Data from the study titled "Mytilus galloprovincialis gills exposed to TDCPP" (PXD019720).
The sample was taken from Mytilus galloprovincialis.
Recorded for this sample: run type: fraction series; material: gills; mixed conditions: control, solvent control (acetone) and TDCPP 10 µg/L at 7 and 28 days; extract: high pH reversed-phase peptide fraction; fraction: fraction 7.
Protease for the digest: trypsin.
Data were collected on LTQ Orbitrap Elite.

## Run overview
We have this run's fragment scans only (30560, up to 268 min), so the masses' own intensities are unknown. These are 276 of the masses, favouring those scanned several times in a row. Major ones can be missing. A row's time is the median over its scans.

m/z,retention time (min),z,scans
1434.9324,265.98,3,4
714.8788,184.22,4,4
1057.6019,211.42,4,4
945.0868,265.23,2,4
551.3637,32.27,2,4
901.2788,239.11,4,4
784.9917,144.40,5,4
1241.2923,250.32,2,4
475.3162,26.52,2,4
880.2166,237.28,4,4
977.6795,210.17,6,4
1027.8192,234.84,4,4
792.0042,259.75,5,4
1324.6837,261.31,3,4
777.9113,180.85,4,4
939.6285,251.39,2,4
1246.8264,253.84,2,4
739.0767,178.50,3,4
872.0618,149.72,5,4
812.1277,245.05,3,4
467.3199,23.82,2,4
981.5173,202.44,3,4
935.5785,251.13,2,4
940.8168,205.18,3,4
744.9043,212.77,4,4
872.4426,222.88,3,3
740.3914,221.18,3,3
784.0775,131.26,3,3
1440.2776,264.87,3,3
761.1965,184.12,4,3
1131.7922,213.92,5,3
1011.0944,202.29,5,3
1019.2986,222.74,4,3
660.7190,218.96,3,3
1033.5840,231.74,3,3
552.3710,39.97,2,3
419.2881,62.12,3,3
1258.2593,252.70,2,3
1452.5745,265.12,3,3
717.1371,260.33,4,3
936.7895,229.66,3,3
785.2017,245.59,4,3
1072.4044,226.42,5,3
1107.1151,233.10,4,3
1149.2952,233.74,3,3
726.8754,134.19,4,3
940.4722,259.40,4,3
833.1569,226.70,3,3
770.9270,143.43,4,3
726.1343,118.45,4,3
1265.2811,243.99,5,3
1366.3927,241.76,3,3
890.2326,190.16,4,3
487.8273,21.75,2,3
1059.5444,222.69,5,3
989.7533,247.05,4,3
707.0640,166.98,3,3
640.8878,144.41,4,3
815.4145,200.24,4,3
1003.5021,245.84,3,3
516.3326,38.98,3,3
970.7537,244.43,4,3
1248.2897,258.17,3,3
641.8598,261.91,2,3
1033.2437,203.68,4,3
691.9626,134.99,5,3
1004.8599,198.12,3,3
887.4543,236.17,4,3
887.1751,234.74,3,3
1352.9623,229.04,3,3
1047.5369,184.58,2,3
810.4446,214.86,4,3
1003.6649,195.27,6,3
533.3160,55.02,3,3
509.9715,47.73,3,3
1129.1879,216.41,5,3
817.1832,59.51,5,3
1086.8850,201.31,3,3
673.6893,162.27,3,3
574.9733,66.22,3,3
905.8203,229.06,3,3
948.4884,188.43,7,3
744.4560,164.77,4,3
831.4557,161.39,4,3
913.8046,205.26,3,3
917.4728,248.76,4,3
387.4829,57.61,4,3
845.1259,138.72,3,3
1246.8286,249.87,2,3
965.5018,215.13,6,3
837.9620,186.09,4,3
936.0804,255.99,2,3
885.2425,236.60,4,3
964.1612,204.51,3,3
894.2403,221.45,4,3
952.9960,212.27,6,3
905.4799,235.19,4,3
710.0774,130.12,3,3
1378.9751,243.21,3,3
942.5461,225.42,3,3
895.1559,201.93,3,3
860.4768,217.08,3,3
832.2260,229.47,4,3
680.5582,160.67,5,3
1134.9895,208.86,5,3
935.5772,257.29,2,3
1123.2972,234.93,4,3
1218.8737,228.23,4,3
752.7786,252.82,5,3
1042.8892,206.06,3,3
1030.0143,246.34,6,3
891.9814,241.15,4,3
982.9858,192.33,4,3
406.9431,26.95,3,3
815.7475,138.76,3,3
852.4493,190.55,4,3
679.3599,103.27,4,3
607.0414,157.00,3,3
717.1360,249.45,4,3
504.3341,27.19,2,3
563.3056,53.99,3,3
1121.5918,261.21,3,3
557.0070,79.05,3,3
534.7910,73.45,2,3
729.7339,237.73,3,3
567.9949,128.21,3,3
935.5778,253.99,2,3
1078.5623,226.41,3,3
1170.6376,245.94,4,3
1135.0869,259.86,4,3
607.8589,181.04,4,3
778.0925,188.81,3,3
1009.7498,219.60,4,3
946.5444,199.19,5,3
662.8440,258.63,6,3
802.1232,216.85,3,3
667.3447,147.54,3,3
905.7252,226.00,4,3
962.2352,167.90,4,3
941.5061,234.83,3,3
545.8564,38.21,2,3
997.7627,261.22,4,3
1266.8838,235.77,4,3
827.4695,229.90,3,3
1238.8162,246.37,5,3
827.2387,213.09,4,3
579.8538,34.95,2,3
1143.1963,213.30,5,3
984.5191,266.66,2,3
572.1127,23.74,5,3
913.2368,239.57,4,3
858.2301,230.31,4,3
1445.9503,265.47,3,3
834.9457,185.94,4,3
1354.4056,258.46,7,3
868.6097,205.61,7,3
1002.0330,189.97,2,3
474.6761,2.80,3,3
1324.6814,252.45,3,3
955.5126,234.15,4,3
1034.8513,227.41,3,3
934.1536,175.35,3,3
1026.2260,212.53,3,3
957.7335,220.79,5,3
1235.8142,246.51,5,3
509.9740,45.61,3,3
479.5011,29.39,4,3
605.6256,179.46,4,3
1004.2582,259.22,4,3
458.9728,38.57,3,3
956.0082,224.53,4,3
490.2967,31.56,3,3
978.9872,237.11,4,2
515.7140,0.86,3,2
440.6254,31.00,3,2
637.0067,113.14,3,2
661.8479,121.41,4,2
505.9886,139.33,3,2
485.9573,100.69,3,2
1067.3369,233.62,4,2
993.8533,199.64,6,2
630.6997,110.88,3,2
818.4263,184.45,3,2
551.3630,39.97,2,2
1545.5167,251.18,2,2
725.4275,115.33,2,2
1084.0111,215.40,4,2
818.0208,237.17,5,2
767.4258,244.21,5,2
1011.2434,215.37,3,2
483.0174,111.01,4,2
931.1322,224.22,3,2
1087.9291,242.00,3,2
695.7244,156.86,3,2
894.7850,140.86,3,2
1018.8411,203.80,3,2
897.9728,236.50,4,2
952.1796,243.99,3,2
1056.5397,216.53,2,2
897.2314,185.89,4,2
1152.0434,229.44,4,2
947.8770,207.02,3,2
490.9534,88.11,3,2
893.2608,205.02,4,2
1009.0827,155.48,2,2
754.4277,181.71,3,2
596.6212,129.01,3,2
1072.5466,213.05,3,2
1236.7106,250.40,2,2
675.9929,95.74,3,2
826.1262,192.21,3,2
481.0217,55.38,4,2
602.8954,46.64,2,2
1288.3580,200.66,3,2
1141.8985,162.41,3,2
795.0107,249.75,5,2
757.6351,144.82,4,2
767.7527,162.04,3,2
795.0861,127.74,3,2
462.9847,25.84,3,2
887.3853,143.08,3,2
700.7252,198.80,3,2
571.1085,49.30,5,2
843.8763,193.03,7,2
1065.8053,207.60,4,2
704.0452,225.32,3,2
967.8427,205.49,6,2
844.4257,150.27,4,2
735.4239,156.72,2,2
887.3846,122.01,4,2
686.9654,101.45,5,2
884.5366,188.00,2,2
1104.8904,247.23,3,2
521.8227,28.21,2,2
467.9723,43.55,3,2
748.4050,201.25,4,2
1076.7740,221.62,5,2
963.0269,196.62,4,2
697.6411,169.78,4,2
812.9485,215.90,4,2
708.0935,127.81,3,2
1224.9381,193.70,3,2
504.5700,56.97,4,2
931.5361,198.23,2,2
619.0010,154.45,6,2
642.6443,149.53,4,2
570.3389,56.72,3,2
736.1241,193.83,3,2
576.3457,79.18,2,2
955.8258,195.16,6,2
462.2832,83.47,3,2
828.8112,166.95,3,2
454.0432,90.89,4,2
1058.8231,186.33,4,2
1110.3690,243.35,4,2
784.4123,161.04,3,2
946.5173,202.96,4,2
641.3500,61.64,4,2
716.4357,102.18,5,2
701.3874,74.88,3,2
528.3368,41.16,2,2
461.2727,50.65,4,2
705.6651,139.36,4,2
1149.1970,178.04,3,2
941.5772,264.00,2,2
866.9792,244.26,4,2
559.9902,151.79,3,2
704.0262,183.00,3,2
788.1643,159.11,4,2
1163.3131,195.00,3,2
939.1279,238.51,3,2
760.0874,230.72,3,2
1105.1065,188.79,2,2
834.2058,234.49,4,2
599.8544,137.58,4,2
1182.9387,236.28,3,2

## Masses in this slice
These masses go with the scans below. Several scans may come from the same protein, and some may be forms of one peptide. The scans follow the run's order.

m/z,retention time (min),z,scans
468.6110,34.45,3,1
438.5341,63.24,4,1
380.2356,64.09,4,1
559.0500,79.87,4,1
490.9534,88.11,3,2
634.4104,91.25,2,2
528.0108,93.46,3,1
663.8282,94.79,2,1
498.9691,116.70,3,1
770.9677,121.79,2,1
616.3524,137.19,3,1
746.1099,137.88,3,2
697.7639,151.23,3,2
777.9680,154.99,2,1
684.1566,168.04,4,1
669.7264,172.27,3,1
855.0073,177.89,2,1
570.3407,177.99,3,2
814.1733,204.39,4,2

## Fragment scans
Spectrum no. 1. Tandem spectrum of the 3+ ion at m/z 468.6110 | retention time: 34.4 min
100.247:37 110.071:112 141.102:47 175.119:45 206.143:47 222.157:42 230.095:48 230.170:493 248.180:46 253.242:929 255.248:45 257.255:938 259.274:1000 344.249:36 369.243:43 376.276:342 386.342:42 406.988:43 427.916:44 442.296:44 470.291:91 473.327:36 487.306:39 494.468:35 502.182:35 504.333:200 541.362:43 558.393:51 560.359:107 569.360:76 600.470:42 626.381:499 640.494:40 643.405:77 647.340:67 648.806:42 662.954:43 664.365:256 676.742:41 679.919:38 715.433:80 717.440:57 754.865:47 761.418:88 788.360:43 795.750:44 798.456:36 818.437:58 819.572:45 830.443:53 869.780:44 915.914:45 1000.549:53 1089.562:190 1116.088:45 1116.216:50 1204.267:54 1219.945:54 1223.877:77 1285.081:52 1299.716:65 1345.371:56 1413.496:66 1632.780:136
Interpreted peaks:
* 376.276 = y1 +K(tmt)
* 504.333 = y2 +Q
* 664.365 = y3 +C(cam)
* 761.418 = y4 +P
* 818.437 = y5 +G
* 643.405 = b4
* 487.306 = y2-17
* 647.340 = y3-17
* 1000.549 = y7-18
* 470.291 = b2-17
* 569.360 = b3-17
* 626.381 = b4-17
* 558.393 = a3
* 230.170 = whole tag
Peptide call: (tmt)-RTVGPC(cam)QK(tmt)
Confidence: almost certain, 99%
Protein: Molecular chaperone DnaK (MGAL_10B029984, A0A8B6FW92)

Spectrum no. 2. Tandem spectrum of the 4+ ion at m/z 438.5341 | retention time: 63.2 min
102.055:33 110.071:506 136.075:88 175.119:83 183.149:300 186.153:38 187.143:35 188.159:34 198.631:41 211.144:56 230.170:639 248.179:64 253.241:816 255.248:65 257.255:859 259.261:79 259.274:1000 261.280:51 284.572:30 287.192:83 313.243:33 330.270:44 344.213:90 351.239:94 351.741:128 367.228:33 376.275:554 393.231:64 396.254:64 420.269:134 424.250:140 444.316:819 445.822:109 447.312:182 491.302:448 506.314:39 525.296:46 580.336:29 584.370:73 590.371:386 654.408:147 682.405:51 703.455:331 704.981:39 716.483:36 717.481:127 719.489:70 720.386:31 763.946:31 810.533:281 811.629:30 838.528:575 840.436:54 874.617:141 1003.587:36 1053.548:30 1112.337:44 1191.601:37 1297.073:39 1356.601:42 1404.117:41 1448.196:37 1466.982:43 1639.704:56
Interpreted peaks:
* 376.275 = y1 +K(tmt)
* 491.302 = y2 +D
* 590.371 = y3 +V
* 703.455 = y4 +I
* 344.213 = b1 +(tmt)-N
* 351.239 = b2^2+ +K(tmt)
* 838.528 = b3 +H
* 810.533 = a3
* 110.071 = imm H
* 230.170 = whole tag
Peptide call: (tmt)-NK(tmt)HPIIVDK(tmt)
Confidence: almost certain, 99%
Protein: Cancer susceptibility candidate protein 1 (MGAL_10B002333, A0A8B6E1P8)

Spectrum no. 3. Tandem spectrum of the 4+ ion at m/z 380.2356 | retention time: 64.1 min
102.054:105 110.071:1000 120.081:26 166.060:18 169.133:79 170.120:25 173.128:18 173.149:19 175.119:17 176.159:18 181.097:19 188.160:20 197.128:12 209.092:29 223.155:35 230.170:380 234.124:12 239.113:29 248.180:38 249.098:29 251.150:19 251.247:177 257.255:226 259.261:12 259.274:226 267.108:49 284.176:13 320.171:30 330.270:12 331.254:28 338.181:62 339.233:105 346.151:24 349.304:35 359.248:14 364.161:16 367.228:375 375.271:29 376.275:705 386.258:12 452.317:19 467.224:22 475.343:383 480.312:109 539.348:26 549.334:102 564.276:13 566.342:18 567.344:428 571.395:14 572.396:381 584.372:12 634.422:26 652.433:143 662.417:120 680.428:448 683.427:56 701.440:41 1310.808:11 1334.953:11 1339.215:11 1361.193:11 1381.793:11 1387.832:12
Interpreted peaks:
* 376.275 = y1 +K(tmt)
* 475.343 = y2 +V
* 572.396 = y3 +P
* 701.440 = y4 +E
* 367.228 = b1 +(tmt)-H
* 480.312 = b2 +I
* 567.344 = b3 +S
* 284.176 = b3^2+
* 680.428 = b4 +L
* 359.248 = y1-17
* 683.427 = y4-18
* 549.334 = b3-18
* 662.417 = b4-18
* 339.233 = a1
* 452.317 = a2
* 539.348 = a3
* 652.433 = a4
* 169.133 = int(PV-28)
* 197.128 = int(PV)
* 223.155 = int(LH-28)
* 239.113 = int(HE-28)
* 249.098 = int(HE-18)
* 251.150 = int(LH)
* 267.108 = int(HE)
* 320.171 = int(SLH-18)
* 338.181 = int(SLH)
* 346.151 = int(HEP-18)
* 364.161 = int(HEP)
* 467.224 = int(SLHE)
* 102.054 = imm E
* 110.071 = imm H
* 230.170 = whole tag
Peptide call: (tmt)-HISLHEPVK(tmt)
Confidence: almost certain, 99%
Protein: Sarcolemmal membrane-associated protein (MGAL_10B075271, A0A8B6FWP6)

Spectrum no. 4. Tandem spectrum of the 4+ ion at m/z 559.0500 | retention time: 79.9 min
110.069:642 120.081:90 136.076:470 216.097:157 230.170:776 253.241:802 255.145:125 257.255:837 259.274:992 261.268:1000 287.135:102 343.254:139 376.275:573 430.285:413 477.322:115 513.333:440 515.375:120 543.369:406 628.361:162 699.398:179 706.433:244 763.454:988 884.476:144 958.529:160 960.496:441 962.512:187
Interpreted peaks:
* 376.275 = y1 +K(tmt)
* 513.333 = y2 +H
* 628.361 = y3 +D
* 699.398 = y4 +A
* 884.476 = y6 +GQ
* 343.254 = b1 +(tmt)-L
* 430.285 = b2 +S
* 543.369 = b3 +I
* 706.433 = b4 +Y
* 763.454 = b5 +G
* 515.375 = a3
* 216.097 = int(SQ)
* 287.135 = int(SQA)
* 136.076 = imm Y
* 230.170 = whole tag
Peptide call: (tmt)-LSIYGHSQAYGQADHK(tmt)
Confidence: almost certain, 99%
Protein: Phosphohistidine phosphatase (MGAL_10B076093, A0A8B6FX39)

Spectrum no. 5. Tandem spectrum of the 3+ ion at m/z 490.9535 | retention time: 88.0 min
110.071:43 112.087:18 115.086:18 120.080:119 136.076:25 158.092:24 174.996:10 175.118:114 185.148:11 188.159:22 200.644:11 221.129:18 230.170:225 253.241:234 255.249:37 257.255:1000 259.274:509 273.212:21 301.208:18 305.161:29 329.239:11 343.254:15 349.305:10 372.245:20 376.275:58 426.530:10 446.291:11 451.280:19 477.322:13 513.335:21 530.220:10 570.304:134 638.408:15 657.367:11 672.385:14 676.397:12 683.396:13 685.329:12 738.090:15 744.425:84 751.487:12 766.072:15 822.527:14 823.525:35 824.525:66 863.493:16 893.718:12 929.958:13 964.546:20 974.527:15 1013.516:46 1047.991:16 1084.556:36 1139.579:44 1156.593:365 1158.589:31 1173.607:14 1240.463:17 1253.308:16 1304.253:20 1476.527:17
Interpreted peaks:
* 175.118 = y1 +R
* 570.304 = y4 +FTF
* 685.329 = y5 +D
* 301.208 = b1 +(tmt)-A
* 372.245 = b2 +A
* 451.280 = b5^2+ +GK(tmt)D
* 158.092 = y1-17
* 305.161 = y2-17
* 273.212 = a1
* 112.087 = imm R-17
* 120.080 = imm F
* 230.170 = whole tag
Peptide call: (tmt)-AAGK(tmt)DFTFR
Confidence: highly likely, 90%
Protein: EGF-like domain-containing protein (MGAL_10B092326A, A0A8B6DXE0)

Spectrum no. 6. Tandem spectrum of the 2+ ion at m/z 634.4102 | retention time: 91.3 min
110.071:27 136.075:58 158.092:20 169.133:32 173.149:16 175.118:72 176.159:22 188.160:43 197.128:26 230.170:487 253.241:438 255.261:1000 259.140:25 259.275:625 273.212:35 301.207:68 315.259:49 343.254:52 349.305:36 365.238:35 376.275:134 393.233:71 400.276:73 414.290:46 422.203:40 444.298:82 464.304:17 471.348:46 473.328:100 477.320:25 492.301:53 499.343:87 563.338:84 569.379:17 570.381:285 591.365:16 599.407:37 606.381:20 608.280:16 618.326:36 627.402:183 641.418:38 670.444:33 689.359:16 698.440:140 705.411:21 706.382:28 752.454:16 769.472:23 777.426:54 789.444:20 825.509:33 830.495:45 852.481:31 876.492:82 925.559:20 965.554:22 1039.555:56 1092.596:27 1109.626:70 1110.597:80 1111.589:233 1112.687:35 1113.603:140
Interpreted peaks:
* 376.275 = y1 +K(tmt)
* 473.328 = y2 +P
* 570.381 = y3 +P
* 641.418 = y4 +A
* 769.472 = y5 +Q
* 925.559 = y7 +GV
* 343.254 = b1 +(tmt)-L
* 400.276 = b2 +G
* 499.343 = b3 +V
* 627.402 = b4 +Q
* 698.440 = b5 +A
* 752.454 = y5-17
* 315.259 = a1
* 471.348 = a3
* 599.407 = a4
* 670.444 = a5
* 230.170 = whole tag
Peptide call: (tmt)-LGVQAPPK(tmt)
Confidence: almost certain, 99%
Protein: IST1 homolog (MGAL_10B034749, A0A8B6EWB6)

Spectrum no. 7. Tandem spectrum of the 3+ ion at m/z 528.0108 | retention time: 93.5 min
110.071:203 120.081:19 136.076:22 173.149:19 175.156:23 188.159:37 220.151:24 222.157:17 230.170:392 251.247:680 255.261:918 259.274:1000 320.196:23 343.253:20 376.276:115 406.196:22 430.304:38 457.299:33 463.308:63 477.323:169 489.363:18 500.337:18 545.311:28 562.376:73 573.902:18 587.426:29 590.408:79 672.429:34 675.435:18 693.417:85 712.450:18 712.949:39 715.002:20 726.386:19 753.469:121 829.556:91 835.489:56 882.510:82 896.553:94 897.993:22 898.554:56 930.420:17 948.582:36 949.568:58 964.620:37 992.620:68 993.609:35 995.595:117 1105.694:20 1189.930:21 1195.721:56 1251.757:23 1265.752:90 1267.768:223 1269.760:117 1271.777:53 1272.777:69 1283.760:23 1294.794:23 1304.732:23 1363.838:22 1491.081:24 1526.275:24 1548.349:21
Interpreted peaks:
* 376.276 = y1 +K(tmt)
* 477.323 = y2 +T
* 590.408 = y3 +I
* 753.469 = y4 +Y
* 882.510 = y5 +E
* 995.595 = y6 +I
* 587.426 = b1 +(tmt)-K(tmt)
* 829.556 = b3 +IE
* 992.620 = b4 +Y
* 1105.694 = b5 +I
* 964.620 = a4
* 136.076 = imm Y
* 230.170 = whole tag
Peptide call: (tmt)-K(tmt)IEYITK(tmt)
Confidence: almost certain, 99%
Protein: Prefoldin alpha subunit (MGAL_10B011075, A0A8B6E471)

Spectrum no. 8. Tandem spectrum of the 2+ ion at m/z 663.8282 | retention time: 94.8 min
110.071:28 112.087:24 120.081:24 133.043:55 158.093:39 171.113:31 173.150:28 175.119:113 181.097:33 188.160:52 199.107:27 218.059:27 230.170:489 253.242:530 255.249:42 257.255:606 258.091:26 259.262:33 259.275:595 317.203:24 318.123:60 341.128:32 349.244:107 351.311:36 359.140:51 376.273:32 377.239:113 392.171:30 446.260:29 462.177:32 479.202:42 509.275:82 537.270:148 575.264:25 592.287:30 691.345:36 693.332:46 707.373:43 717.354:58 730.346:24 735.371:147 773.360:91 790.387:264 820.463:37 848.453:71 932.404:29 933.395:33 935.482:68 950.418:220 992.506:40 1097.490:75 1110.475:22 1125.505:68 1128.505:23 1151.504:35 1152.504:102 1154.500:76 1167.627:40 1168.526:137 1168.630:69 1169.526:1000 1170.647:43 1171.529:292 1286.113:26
Interpreted peaks:
* 175.119 = y1 +R
* 392.171 = y3 +GC(cam)
* 479.202 = y4 +S
* 592.287 = y5 +L
* 693.332 = y6 +T
* 790.387 = y7 +P
* 950.418 = y8 +C(cam)
* 377.239 = b1 +(tmt)-F
* 537.270 = b2 +C(cam)
* 735.371 = b4 +PT
* 848.453 = b5 +L
* 935.482 = b6 +S
* 992.506 = b7 +G
* 158.093 = y1-17
* 318.123 = y2-17
* 462.177 = y4-17
* 575.264 = y5-17
* 773.360 = y7-17
* 932.404 = y8-18
* 933.395 = y8-17
* 717.354 = b4-18
* 349.244 = a1
* 509.275 = a2
* 707.373 = a4
* 820.463 = a5
* 341.128 = int(C(cam)PT-18)
* 359.140 = int(C(cam)PT)
* 112.087 = imm R-17
* 120.081 = imm F
* 133.043 = imm C(cam)
* 230.170 = whole tag
Peptide call: (tmt)-FC(cam)PTLSGC(cam)R
Confidence: almost certain, 99%
Protein: Laminin, alpha 3/5 (MGAL_10B077704, A0A8B6G9Q8)

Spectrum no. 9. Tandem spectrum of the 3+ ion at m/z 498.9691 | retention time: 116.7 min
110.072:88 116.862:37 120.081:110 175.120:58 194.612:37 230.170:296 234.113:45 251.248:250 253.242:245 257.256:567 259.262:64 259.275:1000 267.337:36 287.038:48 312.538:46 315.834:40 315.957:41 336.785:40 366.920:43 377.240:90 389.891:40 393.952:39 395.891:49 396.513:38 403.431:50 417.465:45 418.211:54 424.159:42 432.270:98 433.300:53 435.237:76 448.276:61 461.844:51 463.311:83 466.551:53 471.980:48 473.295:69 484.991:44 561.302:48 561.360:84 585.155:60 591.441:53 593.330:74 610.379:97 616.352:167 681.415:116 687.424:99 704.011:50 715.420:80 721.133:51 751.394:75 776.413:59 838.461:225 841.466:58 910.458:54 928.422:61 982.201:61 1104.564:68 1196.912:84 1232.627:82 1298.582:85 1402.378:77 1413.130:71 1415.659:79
Interpreted peaks:
* 463.311 = y2 +SK(tmt)
* 610.379 = y3 +F
* 681.415 = y4 +A
* 432.270 = b2 +(tmt)-TT
* 616.352 = b4 +PS
* 715.420 = b5 +V
* 687.424 = a5
* 120.081 = imm F
* 230.170 = whole tag
Peptide call: (tmt)-TTPSVVAFSK(tmt)
Confidence: highly likely, 90%
Protein: Molecular chaperone DnaK (MGAL_10B029984, A0A8B6FW92)

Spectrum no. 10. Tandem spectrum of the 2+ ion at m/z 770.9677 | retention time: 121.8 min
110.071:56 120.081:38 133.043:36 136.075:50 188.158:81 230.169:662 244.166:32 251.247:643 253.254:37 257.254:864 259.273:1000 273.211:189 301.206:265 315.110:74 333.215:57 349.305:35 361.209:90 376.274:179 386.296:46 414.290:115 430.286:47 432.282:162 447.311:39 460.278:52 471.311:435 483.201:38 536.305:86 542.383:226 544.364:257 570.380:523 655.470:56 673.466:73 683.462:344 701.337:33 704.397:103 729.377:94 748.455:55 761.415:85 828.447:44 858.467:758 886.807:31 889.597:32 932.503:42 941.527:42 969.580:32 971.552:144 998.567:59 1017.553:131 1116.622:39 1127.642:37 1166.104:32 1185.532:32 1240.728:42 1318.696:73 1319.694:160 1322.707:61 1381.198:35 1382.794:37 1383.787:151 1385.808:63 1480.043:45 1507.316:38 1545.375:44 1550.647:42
Interpreted peaks:
* 376.274 = y1 +K(tmt)
* 447.311 = y2 +A
* 544.364 = y3 +P
* 704.397 = y4 +C(cam)
* 761.415 = y5 +G
* 858.467 = y6 +P
* 971.552 = y7 +L
* 1127.642 = y9 +GV
* 1240.728 = y10 +L
* 301.206 = b1 +(tmt)-A
* 414.290 = b2 +L
* 471.311 = b3 +G
* 570.380 = b4 +V
* 683.462 = b5 +L
* 430.286 = y2-17
* 273.211 = a1
* 386.296 = a2
* 542.383 = a4
* 655.470 = a5
* 315.110 = int(PGC(cam))
* 483.201 = int(PGC(cam)PA)
* 133.043 = imm C(cam)
* 230.169 = whole tag
Peptide call: (tmt)-ALGVLPGC(cam)PAK(tmt)
Confidence: almost certain, 99%
Protein: Laminin, alpha 3/5 (MGAL_10B077704, A0A8B6G9Q8)

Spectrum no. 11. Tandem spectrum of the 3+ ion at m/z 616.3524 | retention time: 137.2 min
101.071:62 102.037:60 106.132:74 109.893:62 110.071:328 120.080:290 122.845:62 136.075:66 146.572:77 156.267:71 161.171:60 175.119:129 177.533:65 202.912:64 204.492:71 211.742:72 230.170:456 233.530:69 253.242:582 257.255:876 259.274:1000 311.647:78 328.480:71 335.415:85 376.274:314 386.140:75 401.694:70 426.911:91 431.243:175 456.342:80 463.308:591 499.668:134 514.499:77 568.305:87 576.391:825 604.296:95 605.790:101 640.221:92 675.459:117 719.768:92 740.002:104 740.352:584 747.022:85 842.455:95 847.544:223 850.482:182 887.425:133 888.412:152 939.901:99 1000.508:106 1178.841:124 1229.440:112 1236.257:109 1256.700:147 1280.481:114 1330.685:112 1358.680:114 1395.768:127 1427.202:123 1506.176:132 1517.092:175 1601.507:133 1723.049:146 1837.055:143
Interpreted peaks:
* 376.274 = y1 +K(tmt)
* 463.308 = y2 +S
* 576.391 = y3 +L
* 675.459 = y4 +V
* 847.544 = y6 +AT
* 431.243 = b2 +(tmt)-NS
* 568.305 = b3 +H
* 740.352 = b5 +GD
* 887.425 = b6 +F
* 1000.508 = b7 +L
* 110.071 = imm H
* 120.080 = imm F
* 230.170 = whole tag
Peptide call: (tmt)-NSHGDFLATVLSK(tmt)
Confidence: almost certain, 99%
Protein: Retinol-binding protein 4 (MGAL_10B023796, A0A8B6BQI5)

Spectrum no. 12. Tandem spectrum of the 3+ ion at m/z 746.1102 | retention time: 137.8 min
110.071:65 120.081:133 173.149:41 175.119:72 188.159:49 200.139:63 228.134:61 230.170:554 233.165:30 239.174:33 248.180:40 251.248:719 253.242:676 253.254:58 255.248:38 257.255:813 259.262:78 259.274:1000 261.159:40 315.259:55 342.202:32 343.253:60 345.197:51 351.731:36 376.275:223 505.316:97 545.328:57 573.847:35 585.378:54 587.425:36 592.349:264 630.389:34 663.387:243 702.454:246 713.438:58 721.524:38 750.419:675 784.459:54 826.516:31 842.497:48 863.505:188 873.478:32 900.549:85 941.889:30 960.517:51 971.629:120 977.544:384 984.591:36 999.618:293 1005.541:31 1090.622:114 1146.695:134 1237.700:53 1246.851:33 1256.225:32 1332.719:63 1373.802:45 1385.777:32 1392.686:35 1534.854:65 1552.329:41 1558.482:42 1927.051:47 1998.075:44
Interpreted peaks:
* 376.275 = y1 +K(tmt)
* 505.316 = y2 +E
* 592.349 = y3 +S
* 663.387 = y4 +A
* 750.419 = y5 +S
* 863.505 = y6 +L
* 977.544 = y7 +N
* 1090.622 = y8 +I
* 1237.700 = y9 +F
* 1534.854 = y12 +PTV
* 587.425 = b1 +(tmt)-K(tmt)
* 702.454 = b2 +D
* 351.731 = b2^2+
* 900.549 = b4 +PT
* 999.618 = b5 +V
* 1146.695 = b6 +F
* 573.847 = b6^2+
* 630.389 = b7^2+ +I
* 1373.802 = b8 +N
* 960.517 = y7-17
* 971.629 = a5
* 120.081 = imm F
* 230.170 = whole tag
Peptide call: (tmt)-K(tmt)DPTVFINLSASEK(tmt)
Confidence: almost certain, 99%
Protein: Myosin VII (MGAL_10B075869, A0A8B6F9S7)

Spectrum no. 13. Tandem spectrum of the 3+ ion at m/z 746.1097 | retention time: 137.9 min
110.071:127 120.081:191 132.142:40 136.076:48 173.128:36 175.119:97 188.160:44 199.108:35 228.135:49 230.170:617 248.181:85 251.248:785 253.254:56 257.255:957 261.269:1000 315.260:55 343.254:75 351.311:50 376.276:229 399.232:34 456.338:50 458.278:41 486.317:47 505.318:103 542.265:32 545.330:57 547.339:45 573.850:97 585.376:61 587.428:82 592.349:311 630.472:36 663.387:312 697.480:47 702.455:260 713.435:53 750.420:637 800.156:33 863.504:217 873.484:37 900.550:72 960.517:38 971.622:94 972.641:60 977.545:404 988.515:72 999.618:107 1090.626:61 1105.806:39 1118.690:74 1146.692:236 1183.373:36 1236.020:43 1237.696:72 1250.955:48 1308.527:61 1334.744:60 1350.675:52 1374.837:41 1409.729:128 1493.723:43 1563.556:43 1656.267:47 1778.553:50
The same precursor as scan 12 and at about the same time. Recurring here: scan 12's y2, y3, y4, y5, y6, y7, y8 and y9.
Interpreted peaks:
* 376.276 = y1 +K(tmt)
* 505.318 = y2 +E
* 592.349 = y3 +S
* 663.387 = y4 +A
* 750.420 = y5 +S
* 863.504 = y6 +L
* 977.545 = y7 +N
* 1090.626 = y8 +I
* 1237.696 = y9 +F
* 587.428 = b1 +(tmt)-K(tmt)
* 702.455 = b2 +D
* 900.550 = b4 +PT
* 999.618 = b5 +V
* 1146.692 = b6 +F
* 573.850 = b6^2+
* 960.517 = y7-17
* 971.622 = a5
* 1118.690 = a6
* 120.081 = imm F
* 230.170 = whole tag
Peptide call: (tmt)-K(tmt)DPTVFINLSASEK(tmt)
Confidence: almost certain, 99%
Protein: Myosin VII (MGAL_10B075869, A0A8B6F9S7)

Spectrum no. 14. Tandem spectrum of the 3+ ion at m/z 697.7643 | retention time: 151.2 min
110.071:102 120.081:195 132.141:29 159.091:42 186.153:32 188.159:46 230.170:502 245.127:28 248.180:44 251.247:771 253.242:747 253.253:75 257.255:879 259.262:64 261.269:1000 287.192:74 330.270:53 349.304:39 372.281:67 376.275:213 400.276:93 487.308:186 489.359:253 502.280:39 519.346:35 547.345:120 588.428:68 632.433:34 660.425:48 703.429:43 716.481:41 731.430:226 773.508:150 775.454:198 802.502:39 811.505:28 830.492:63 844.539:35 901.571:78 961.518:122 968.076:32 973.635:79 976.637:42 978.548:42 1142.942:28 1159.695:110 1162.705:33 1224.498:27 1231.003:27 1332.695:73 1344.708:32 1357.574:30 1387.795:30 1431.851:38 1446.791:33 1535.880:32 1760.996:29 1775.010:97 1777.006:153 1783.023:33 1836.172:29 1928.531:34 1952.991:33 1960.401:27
Interpreted peaks:
* 376.275 = y1 +K(tmt)
* 489.359 = y2 +L
* 716.481 = y4 +NI
* 773.508 = y5 +G
* 1431.851 = y9
* 287.192 = b1 +(tmt)-G
* 400.276 = b2 +L
* 547.345 = b3 +F
* 660.425 = b4 +L
* 775.454 = b5 +D
* 961.518 = b7 +AD
* 372.281 = a2
* 519.346 = a3
* 632.433 = a4
* 120.081 = imm F
* 230.170 = whole tag
Peptide call: (tmt)-GLFLDADK(tmt)GNILK(tmt)
Confidence: almost certain, 99%
Protein: 5'-nucleotidase domain-containing protein 1 (MGAL_10B008132, A0A8B6G0B0)

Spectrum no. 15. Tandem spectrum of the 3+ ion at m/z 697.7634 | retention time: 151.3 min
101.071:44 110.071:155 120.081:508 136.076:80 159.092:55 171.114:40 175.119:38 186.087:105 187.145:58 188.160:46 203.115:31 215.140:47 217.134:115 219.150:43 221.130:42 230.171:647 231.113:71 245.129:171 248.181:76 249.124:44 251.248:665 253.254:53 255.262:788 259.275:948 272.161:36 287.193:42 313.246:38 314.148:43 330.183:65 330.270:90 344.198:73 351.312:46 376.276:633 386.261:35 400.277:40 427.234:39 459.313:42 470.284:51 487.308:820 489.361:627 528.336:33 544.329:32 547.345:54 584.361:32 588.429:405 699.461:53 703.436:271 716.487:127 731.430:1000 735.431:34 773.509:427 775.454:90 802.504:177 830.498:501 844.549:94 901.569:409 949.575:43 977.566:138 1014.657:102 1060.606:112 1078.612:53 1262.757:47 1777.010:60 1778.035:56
The same precursor as scan 14 and at about the same time. Recurring here: that scan's b1, b2, b3, b5, y1, y2, y4 and y5.
Interpreted peaks:
* 376.276 = y1 +K(tmt)
* 489.361 = y2 +L
* 716.487 = y4 +NI
* 773.509 = y5 +G
* 287.193 = b1 +(tmt)-G
* 400.277 = b2 +L
* 547.345 = b3 +F
* 775.454 = b5 +LD
* 699.461 = y4-17
* 544.329 = int(ADK(tmt))
* 120.081 = imm F
* 230.171 = whole tag
Peptide call: (tmt)-GLFLDADK(tmt)GNILK(tmt)
Confidence: almost certain, 99%
Protein: 5'-nucleotidase domain-containing protein 1 (MGAL_10B008132, A0A8B6G0B0)

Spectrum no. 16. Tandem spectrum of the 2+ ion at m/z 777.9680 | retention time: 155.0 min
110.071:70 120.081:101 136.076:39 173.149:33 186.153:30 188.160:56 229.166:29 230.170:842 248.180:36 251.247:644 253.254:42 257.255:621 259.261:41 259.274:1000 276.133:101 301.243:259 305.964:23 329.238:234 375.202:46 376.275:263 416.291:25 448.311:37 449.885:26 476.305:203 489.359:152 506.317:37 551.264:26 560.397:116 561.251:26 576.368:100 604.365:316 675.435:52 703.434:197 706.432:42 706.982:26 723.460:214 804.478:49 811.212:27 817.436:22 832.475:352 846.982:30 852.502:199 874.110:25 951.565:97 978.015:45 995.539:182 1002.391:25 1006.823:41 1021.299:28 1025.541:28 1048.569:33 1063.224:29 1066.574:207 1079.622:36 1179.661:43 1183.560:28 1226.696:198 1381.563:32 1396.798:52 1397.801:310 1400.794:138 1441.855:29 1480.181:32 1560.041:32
Interpreted peaks:
* 376.275 = y1 +K(tmt)
* 489.359 = y2 +L
* 560.397 = y3 +A
* 723.460 = y4 +Y
* 852.502 = y5 +E
* 951.565 = y6 +V
* 1079.622 = y7 +Q
* 1226.696 = y8 +F
* 329.238 = b1 +(tmt)-V
* 476.305 = b2 +F
* 604.365 = b3 +Q
* 703.434 = b4 +V
* 832.475 = b5 +E
* 995.539 = b6 +Y
* 1066.574 = b7 +A
* 1179.661 = b8 +L
* 706.432 = y4-17
* 1048.569 = b7-18
* 301.243 = a1
* 448.311 = a2
* 576.368 = a3
* 675.435 = a4
* 804.478 = a5
* 276.133 = int(FQ)
* 375.202 = int(FQV)
* 120.081 = imm F
* 136.076 = imm Y
* 230.170 = whole tag
Peptide call: (tmt)-VFQVEYALK(tmt)
Confidence: almost certain, 99%
Protein: Proteasome subunit alpha type (MGAL_10B021000, A0A8B6CYK1)

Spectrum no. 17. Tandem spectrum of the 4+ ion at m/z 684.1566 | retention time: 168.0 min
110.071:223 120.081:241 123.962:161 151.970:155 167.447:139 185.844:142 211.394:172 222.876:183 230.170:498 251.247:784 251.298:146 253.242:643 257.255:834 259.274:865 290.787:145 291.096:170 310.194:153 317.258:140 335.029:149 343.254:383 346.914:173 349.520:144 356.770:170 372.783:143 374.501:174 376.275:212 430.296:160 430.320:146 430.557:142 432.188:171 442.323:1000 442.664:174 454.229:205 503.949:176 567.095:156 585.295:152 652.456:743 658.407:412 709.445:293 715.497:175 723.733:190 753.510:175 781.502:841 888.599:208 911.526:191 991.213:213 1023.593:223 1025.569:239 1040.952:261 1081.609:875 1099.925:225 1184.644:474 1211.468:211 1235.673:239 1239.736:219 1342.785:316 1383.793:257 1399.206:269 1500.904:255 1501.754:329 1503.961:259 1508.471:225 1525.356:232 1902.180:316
Interpreted peaks:
* 376.275 = y1 +K(tmt)
* 658.407 = y4 +PNA
* 343.254 = b1 +(tmt)-I
* 442.323 = b2 +V
* 652.456 = b4 +PL
* 781.502 = b5 +E
* 1081.609 = b8 +NGE
* 911.526 = y6-17
* 1025.569 = y7-17
* 753.510 = a5
* 454.229 = int(PLEN)
* 230.170 = whole tag
Peptide call: (tmt)-IVPLENGEIVVSLVNNRPNAK(tmt)
Confidence: highly likely, 90%
Protein: Laminin, alpha 3/5 (MGAL_10B077704, A0A8B6G9Q8)

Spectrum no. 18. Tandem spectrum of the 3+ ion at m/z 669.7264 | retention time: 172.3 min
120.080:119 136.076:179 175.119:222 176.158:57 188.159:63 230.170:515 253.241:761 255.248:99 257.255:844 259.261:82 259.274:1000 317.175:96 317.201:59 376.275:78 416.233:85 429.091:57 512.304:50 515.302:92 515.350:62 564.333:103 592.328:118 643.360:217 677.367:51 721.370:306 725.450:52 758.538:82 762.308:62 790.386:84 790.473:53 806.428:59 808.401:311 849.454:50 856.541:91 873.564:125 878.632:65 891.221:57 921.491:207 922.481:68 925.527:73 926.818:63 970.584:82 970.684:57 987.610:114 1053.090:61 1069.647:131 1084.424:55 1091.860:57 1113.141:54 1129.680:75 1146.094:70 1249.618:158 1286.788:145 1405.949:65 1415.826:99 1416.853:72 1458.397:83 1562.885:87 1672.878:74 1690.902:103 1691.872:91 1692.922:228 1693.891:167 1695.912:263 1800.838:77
Interpreted peaks:
* 175.119 = y1 +R
* 758.538 = y4 +LIK(tmt)
* 873.564 = y5 +D
* 987.610 = y6 +N
* 1286.788 = y9 +SIV
* 1415.826 = y10 +E
* 1562.885 = y11 +F
* 317.201 = b1 +(tmt)-S
* 592.328 = b3 +QF
* 721.370 = b4 +E
* 808.401 = b5 +S
* 921.491 = b6 +I
* 1249.618 = b9 +VND
* 515.350 = y2-17
* 856.541 = y5-17
* 970.584 = y6-17
* 1069.647 = y7-17
* 790.386 = b5-18
* 564.333 = a3
* 120.080 = imm F
* 230.170 = whole tag
Peptide call: (tmt)-SQFESIVNDLIK(tmt)R
Confidence: almost certain, 99%
Protein: Molecular chaperone DnaK (MGAL_10B029984, A0A8B6FW92)

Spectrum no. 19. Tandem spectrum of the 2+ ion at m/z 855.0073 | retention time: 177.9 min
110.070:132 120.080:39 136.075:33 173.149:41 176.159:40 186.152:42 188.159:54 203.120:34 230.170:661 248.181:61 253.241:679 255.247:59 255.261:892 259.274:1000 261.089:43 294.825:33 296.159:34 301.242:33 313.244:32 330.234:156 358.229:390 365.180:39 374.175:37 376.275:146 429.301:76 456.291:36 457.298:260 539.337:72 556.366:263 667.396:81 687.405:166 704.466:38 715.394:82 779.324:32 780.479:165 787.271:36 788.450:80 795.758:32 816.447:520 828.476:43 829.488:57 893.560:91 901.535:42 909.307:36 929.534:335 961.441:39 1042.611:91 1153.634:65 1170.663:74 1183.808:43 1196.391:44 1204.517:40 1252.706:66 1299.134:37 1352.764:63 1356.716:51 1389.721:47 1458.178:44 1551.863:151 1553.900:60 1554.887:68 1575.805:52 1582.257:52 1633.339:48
Interpreted peaks:
* 376.275 = y1 +K(tmt)
* 539.337 = y2 +Y
* 667.396 = y3 +Q
* 780.479 = y4 +L
* 893.560 = y5 +I
* 1153.634 = y7 +ME
* 1252.706 = y8 +V
* 358.229 = b1 +(tmt)-Q
* 457.298 = b2 +V
* 556.366 = b3 +V
* 687.405 = b4 +M
* 816.447 = b5 +E
* 929.534 = b6 +I
* 1042.611 = b7 +L
* 1170.663 = b8 +Q
* 330.234 = a1
* 429.301 = a2
* 788.450 = a5
* 901.535 = a6
* 374.175 = int(MEI)
* 136.075 = imm Y
* 230.170 = whole tag
Peptide call: (tmt)-QVVMEILQYK(tmt)
Confidence: almost certain, 99%
Protein: Prefoldin alpha subunit (MGAL_10B011075, A0A8B6E471)

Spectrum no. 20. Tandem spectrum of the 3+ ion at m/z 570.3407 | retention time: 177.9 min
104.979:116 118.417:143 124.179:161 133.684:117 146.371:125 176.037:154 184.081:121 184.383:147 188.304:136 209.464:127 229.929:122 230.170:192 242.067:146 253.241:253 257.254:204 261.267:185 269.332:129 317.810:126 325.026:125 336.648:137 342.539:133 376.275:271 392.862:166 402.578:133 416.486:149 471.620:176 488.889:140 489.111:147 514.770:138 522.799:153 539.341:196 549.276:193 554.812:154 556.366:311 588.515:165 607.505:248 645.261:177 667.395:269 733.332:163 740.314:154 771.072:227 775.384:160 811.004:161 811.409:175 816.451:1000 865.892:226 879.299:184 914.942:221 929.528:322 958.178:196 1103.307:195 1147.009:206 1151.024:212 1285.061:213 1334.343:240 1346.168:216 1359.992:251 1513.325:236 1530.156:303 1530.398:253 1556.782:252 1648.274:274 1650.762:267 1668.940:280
Same neutral mass as scan 19, in a different charge state and at about the same time. Recurring here: scan 19's b3, b5, b6, y1, y2 and y3.
Interpreted peaks:
* 376.275 = y1 +K(tmt)
* 539.341 = y2 +Y
* 667.395 = y3 +Q
* 556.366 = b3 +(tmt)-QVV
* 816.451 = b5 +ME
* 929.528 = b6 +I
* 230.170 = whole tag
Peptide call: (tmt)-QVVMEILQYK(tmt)
Confidence: almost certain, 99%
Protein: Prefoldin alpha subunit (MGAL_10B011075, A0A8B6E471)

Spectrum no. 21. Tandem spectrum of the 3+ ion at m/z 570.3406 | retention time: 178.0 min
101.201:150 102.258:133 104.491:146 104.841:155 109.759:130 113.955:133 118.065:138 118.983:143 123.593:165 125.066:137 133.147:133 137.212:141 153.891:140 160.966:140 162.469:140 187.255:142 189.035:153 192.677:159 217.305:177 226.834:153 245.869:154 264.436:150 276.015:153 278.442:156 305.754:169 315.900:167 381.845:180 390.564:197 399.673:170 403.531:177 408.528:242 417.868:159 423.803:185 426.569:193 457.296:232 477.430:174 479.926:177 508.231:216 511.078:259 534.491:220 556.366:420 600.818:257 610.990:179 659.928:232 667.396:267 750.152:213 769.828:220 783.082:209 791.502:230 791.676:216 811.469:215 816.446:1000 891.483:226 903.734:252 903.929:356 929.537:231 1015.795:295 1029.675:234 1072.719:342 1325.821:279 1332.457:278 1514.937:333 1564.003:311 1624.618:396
The same neutral mass as scan 19, in a different charge state and at about the same time. Recurring here: scan 19's b2, b3, b5, b6 and y3.
Interpreted peaks:
* 667.396 = y3 +QYK(tmt)
* 457.296 = b2 +(tmt)-QV
* 556.366 = b3 +V
* 816.446 = b5 +ME
* 929.537 = b6 +I
Peptide call: (tmt)-QVVMEILQYK(tmt)
Confidence: highly likely, 95%
Protein: Prefoldin alpha subunit (MGAL_10B011075, A0A8B6E471)

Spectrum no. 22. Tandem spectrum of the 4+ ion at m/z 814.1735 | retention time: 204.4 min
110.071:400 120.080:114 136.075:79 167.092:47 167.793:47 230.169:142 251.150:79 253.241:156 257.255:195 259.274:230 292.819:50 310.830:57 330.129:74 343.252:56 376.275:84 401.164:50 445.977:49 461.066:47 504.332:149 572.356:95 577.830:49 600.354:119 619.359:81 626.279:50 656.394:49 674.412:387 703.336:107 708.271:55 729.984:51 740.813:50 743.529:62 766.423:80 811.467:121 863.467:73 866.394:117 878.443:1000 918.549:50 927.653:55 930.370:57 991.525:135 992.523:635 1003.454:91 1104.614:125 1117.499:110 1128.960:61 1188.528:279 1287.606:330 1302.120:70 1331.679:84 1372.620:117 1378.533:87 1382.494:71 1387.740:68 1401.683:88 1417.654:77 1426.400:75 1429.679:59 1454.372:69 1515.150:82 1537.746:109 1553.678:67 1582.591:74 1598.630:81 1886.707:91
Interpreted peaks:
* 703.336 = y7
* 866.394 = y8 +Y
* 1003.454 = y9 +H
* 1117.499 = y10 +N
* 1188.528 = y11 +A
* 1287.606 = y12 +V
* 1537.746 = y14 +HI
* 600.354 = b3 +(tmt)-EQL
* 878.443 = b5 +YD
* 991.525 = b6 +I
* 1104.614 = b7 +L
* 572.356 = a3
* 330.129 = int(DVD)
* 401.164 = int(DVDA)
* 110.071 = imm H
* 136.075 = imm Y
* 230.169 = whole tag
Peptide call: (tmt)-EQLYDILVDVDALHIVANHYSSPGEAR
Confidence: highly likely, 90%
Protein: Laminin, alpha 3/5 (MGAL_10B077704, A0A8B6G9Q8)
Another precursor seems to contribute: (tmt)-IMLSHLVDYFPEFDGAK(tmt) (3+), giving y1 376.275, y3 504.332, y4 619.359, b4 674.412, y5 766.423, b5 811.467, y7 992.523

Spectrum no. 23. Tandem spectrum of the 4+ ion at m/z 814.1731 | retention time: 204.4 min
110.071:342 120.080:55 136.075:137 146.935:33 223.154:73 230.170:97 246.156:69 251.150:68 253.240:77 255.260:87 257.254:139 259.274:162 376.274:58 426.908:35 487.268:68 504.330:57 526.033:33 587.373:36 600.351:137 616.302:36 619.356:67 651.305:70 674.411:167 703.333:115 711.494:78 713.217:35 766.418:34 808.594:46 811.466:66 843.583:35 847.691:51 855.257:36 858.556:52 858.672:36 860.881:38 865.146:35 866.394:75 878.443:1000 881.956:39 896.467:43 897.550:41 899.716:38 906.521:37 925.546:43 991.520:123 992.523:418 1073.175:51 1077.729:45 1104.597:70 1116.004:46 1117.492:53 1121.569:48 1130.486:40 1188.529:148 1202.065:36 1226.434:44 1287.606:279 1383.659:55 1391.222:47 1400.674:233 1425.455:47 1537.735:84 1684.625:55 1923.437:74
Same precursor as scan 22 and at about the same time. Recurring here: scan 22's b6, b7, y7, y8, y10, y11, y12 and y14.
Interpreted peaks:
* 246.156 = y2 +AR
* 616.302 = y6
* 703.333 = y7 +S
* 866.394 = y8 +Y
* 1117.492 = y10 +NH
* 1188.529 = y11 +A
* 1287.606 = y12 +V
* 1400.674 = y13 +I
* 1537.735 = y14 +H
* 487.268 = b2 +(tmt)-EQ
* 600.351 = b3 +L
* 878.443 = b5 +YD
* 991.520 = b6 +I
* 1104.597 = b7 +L
* 1383.659 = y13-17
* 223.154 = int(LH-28)
* 251.150 = int(LH)
* 110.071 = imm H
* 136.075 = imm Y
* 230.170 = whole tag
Peptide call: (tmt)-EQLYDILVDVDALHIVANHYSSPGEAR
Confidence: almost certain, 99%
Protein: Laminin, alpha 3/5 (MGAL_10B077704, A0A8B6G9Q8)
Another precursor seems to contribute: (tmt)-IMLSHLVDYFPEFDGAK(tmt) (3+), giving y1 376.274, y3 504.330, b3 587.373, y4 619.356, y5 766.418, b5 811.466, y7 992.523

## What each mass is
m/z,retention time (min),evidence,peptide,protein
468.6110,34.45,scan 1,(tmt)-RTVGPC(cam)QK(tmt),Molecular chaperone DnaK (A0A8B6FW92)
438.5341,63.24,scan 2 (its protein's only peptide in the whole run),(tmt)-NK(tmt)HPIIVDK(tmt),Cancer susceptibility candidate protein 1 (A0A8B6E1P8) (rests on one peptide)
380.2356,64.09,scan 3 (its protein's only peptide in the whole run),(tmt)-HISLHEPVK(tmt),Sarcolemmal membrane-associated protein (A0A8B6FWP6) (rests on one peptide)
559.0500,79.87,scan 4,(tmt)-LSIYGHSQAYGQADHK(tmt),Phosphohistidine phosphatase (A0A8B6FX39)
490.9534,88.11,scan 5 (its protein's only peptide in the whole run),(tmt)-AAGK(tmt)DFTFR,EGF-like domain-containing protein (A0A8B6DXE0) (rests on one peptide)
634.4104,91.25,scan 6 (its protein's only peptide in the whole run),(tmt)-LGVQAPPK(tmt),IST1 homolog (A0A8B6EWB6) (rests on one peptide)
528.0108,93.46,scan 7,(tmt)-K(tmt)IEYITK(tmt),Prefoldin alpha subunit (A0A8B6E471)
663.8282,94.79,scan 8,(tmt)-FC(cam)PTLSGC(cam)R,"Laminin, alpha 3/5 (A0A8B6G9Q8)"
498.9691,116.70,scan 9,(tmt)-TTPSVVAFSK(tmt),Molecular chaperone DnaK (A0A8B6FW92)
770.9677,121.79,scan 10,(tmt)-ALGVLPGC(cam)PAK(tmt),"Laminin, alpha 3/5 (A0A8B6G9Q8)"
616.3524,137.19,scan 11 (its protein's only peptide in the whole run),(tmt)-NSHGDFLATVLSK(tmt),Retinol-binding protein 4 (A0A8B6BQI5) (rests on one peptide)
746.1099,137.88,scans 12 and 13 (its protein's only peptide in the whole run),(tmt)-K(tmt)DPTVFINLSASEK(tmt),Myosin VII (A0A8B6F9S7) (rests on one peptide)
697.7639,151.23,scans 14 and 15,(tmt)-GLFLDADK(tmt)GNILK(tmt),5'-nucleotidase domain-containing protein 1 (A0A8B6G0B0)
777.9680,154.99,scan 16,(tmt)-VFQVEYALK(tmt),Proteasome subunit alpha type (A0A8B6CYK1)
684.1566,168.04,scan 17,(tmt)-IVPLENGEIVVSLVNNRPNAK(tmt),"Laminin, alpha 3/5 (A0A8B6G9Q8)"
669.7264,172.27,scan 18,(tmt)-SQFESIVNDLIK(tmt)R,Molecular chaperone DnaK (A0A8B6FW92)
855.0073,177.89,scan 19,(tmt)-QVVMEILQYK(tmt),Prefoldin alpha subunit (A0A8B6E471)
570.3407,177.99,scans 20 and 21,(tmt)-QVVMEILQYK(tmt),Prefoldin alpha subunit (A0A8B6E471)
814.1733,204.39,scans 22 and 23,(tmt)-EQLYDILVDVDALHIVANHYSSPGEAR,"Laminin, alpha 3/5 (A0A8B6G9Q8)"

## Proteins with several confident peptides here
- Scans 1, 9 and 18: 3 peptides of Molecular chaperone DnaK (MGAL_10B029984, A0A8B6FW92). These scans cover residues 84-93 and 347-366 of its 695 residues.
- Scans 7, 19, 20 and 21: 2 peptides of Prefoldin alpha subunit (MGAL_10B011075, A0A8B6E471). These scans cover residues 107-113 and 130-139 of its 159 residues.
- Scans 8, 10, 17, 22 and 23: 4 peptides of Laminin, alpha 3/5 (MGAL_10B077704, A0A8B6G9Q8). These scans cover residues 211-231, 1291-1299, 1735-1761 and 3050-3060 of its 3651 residues.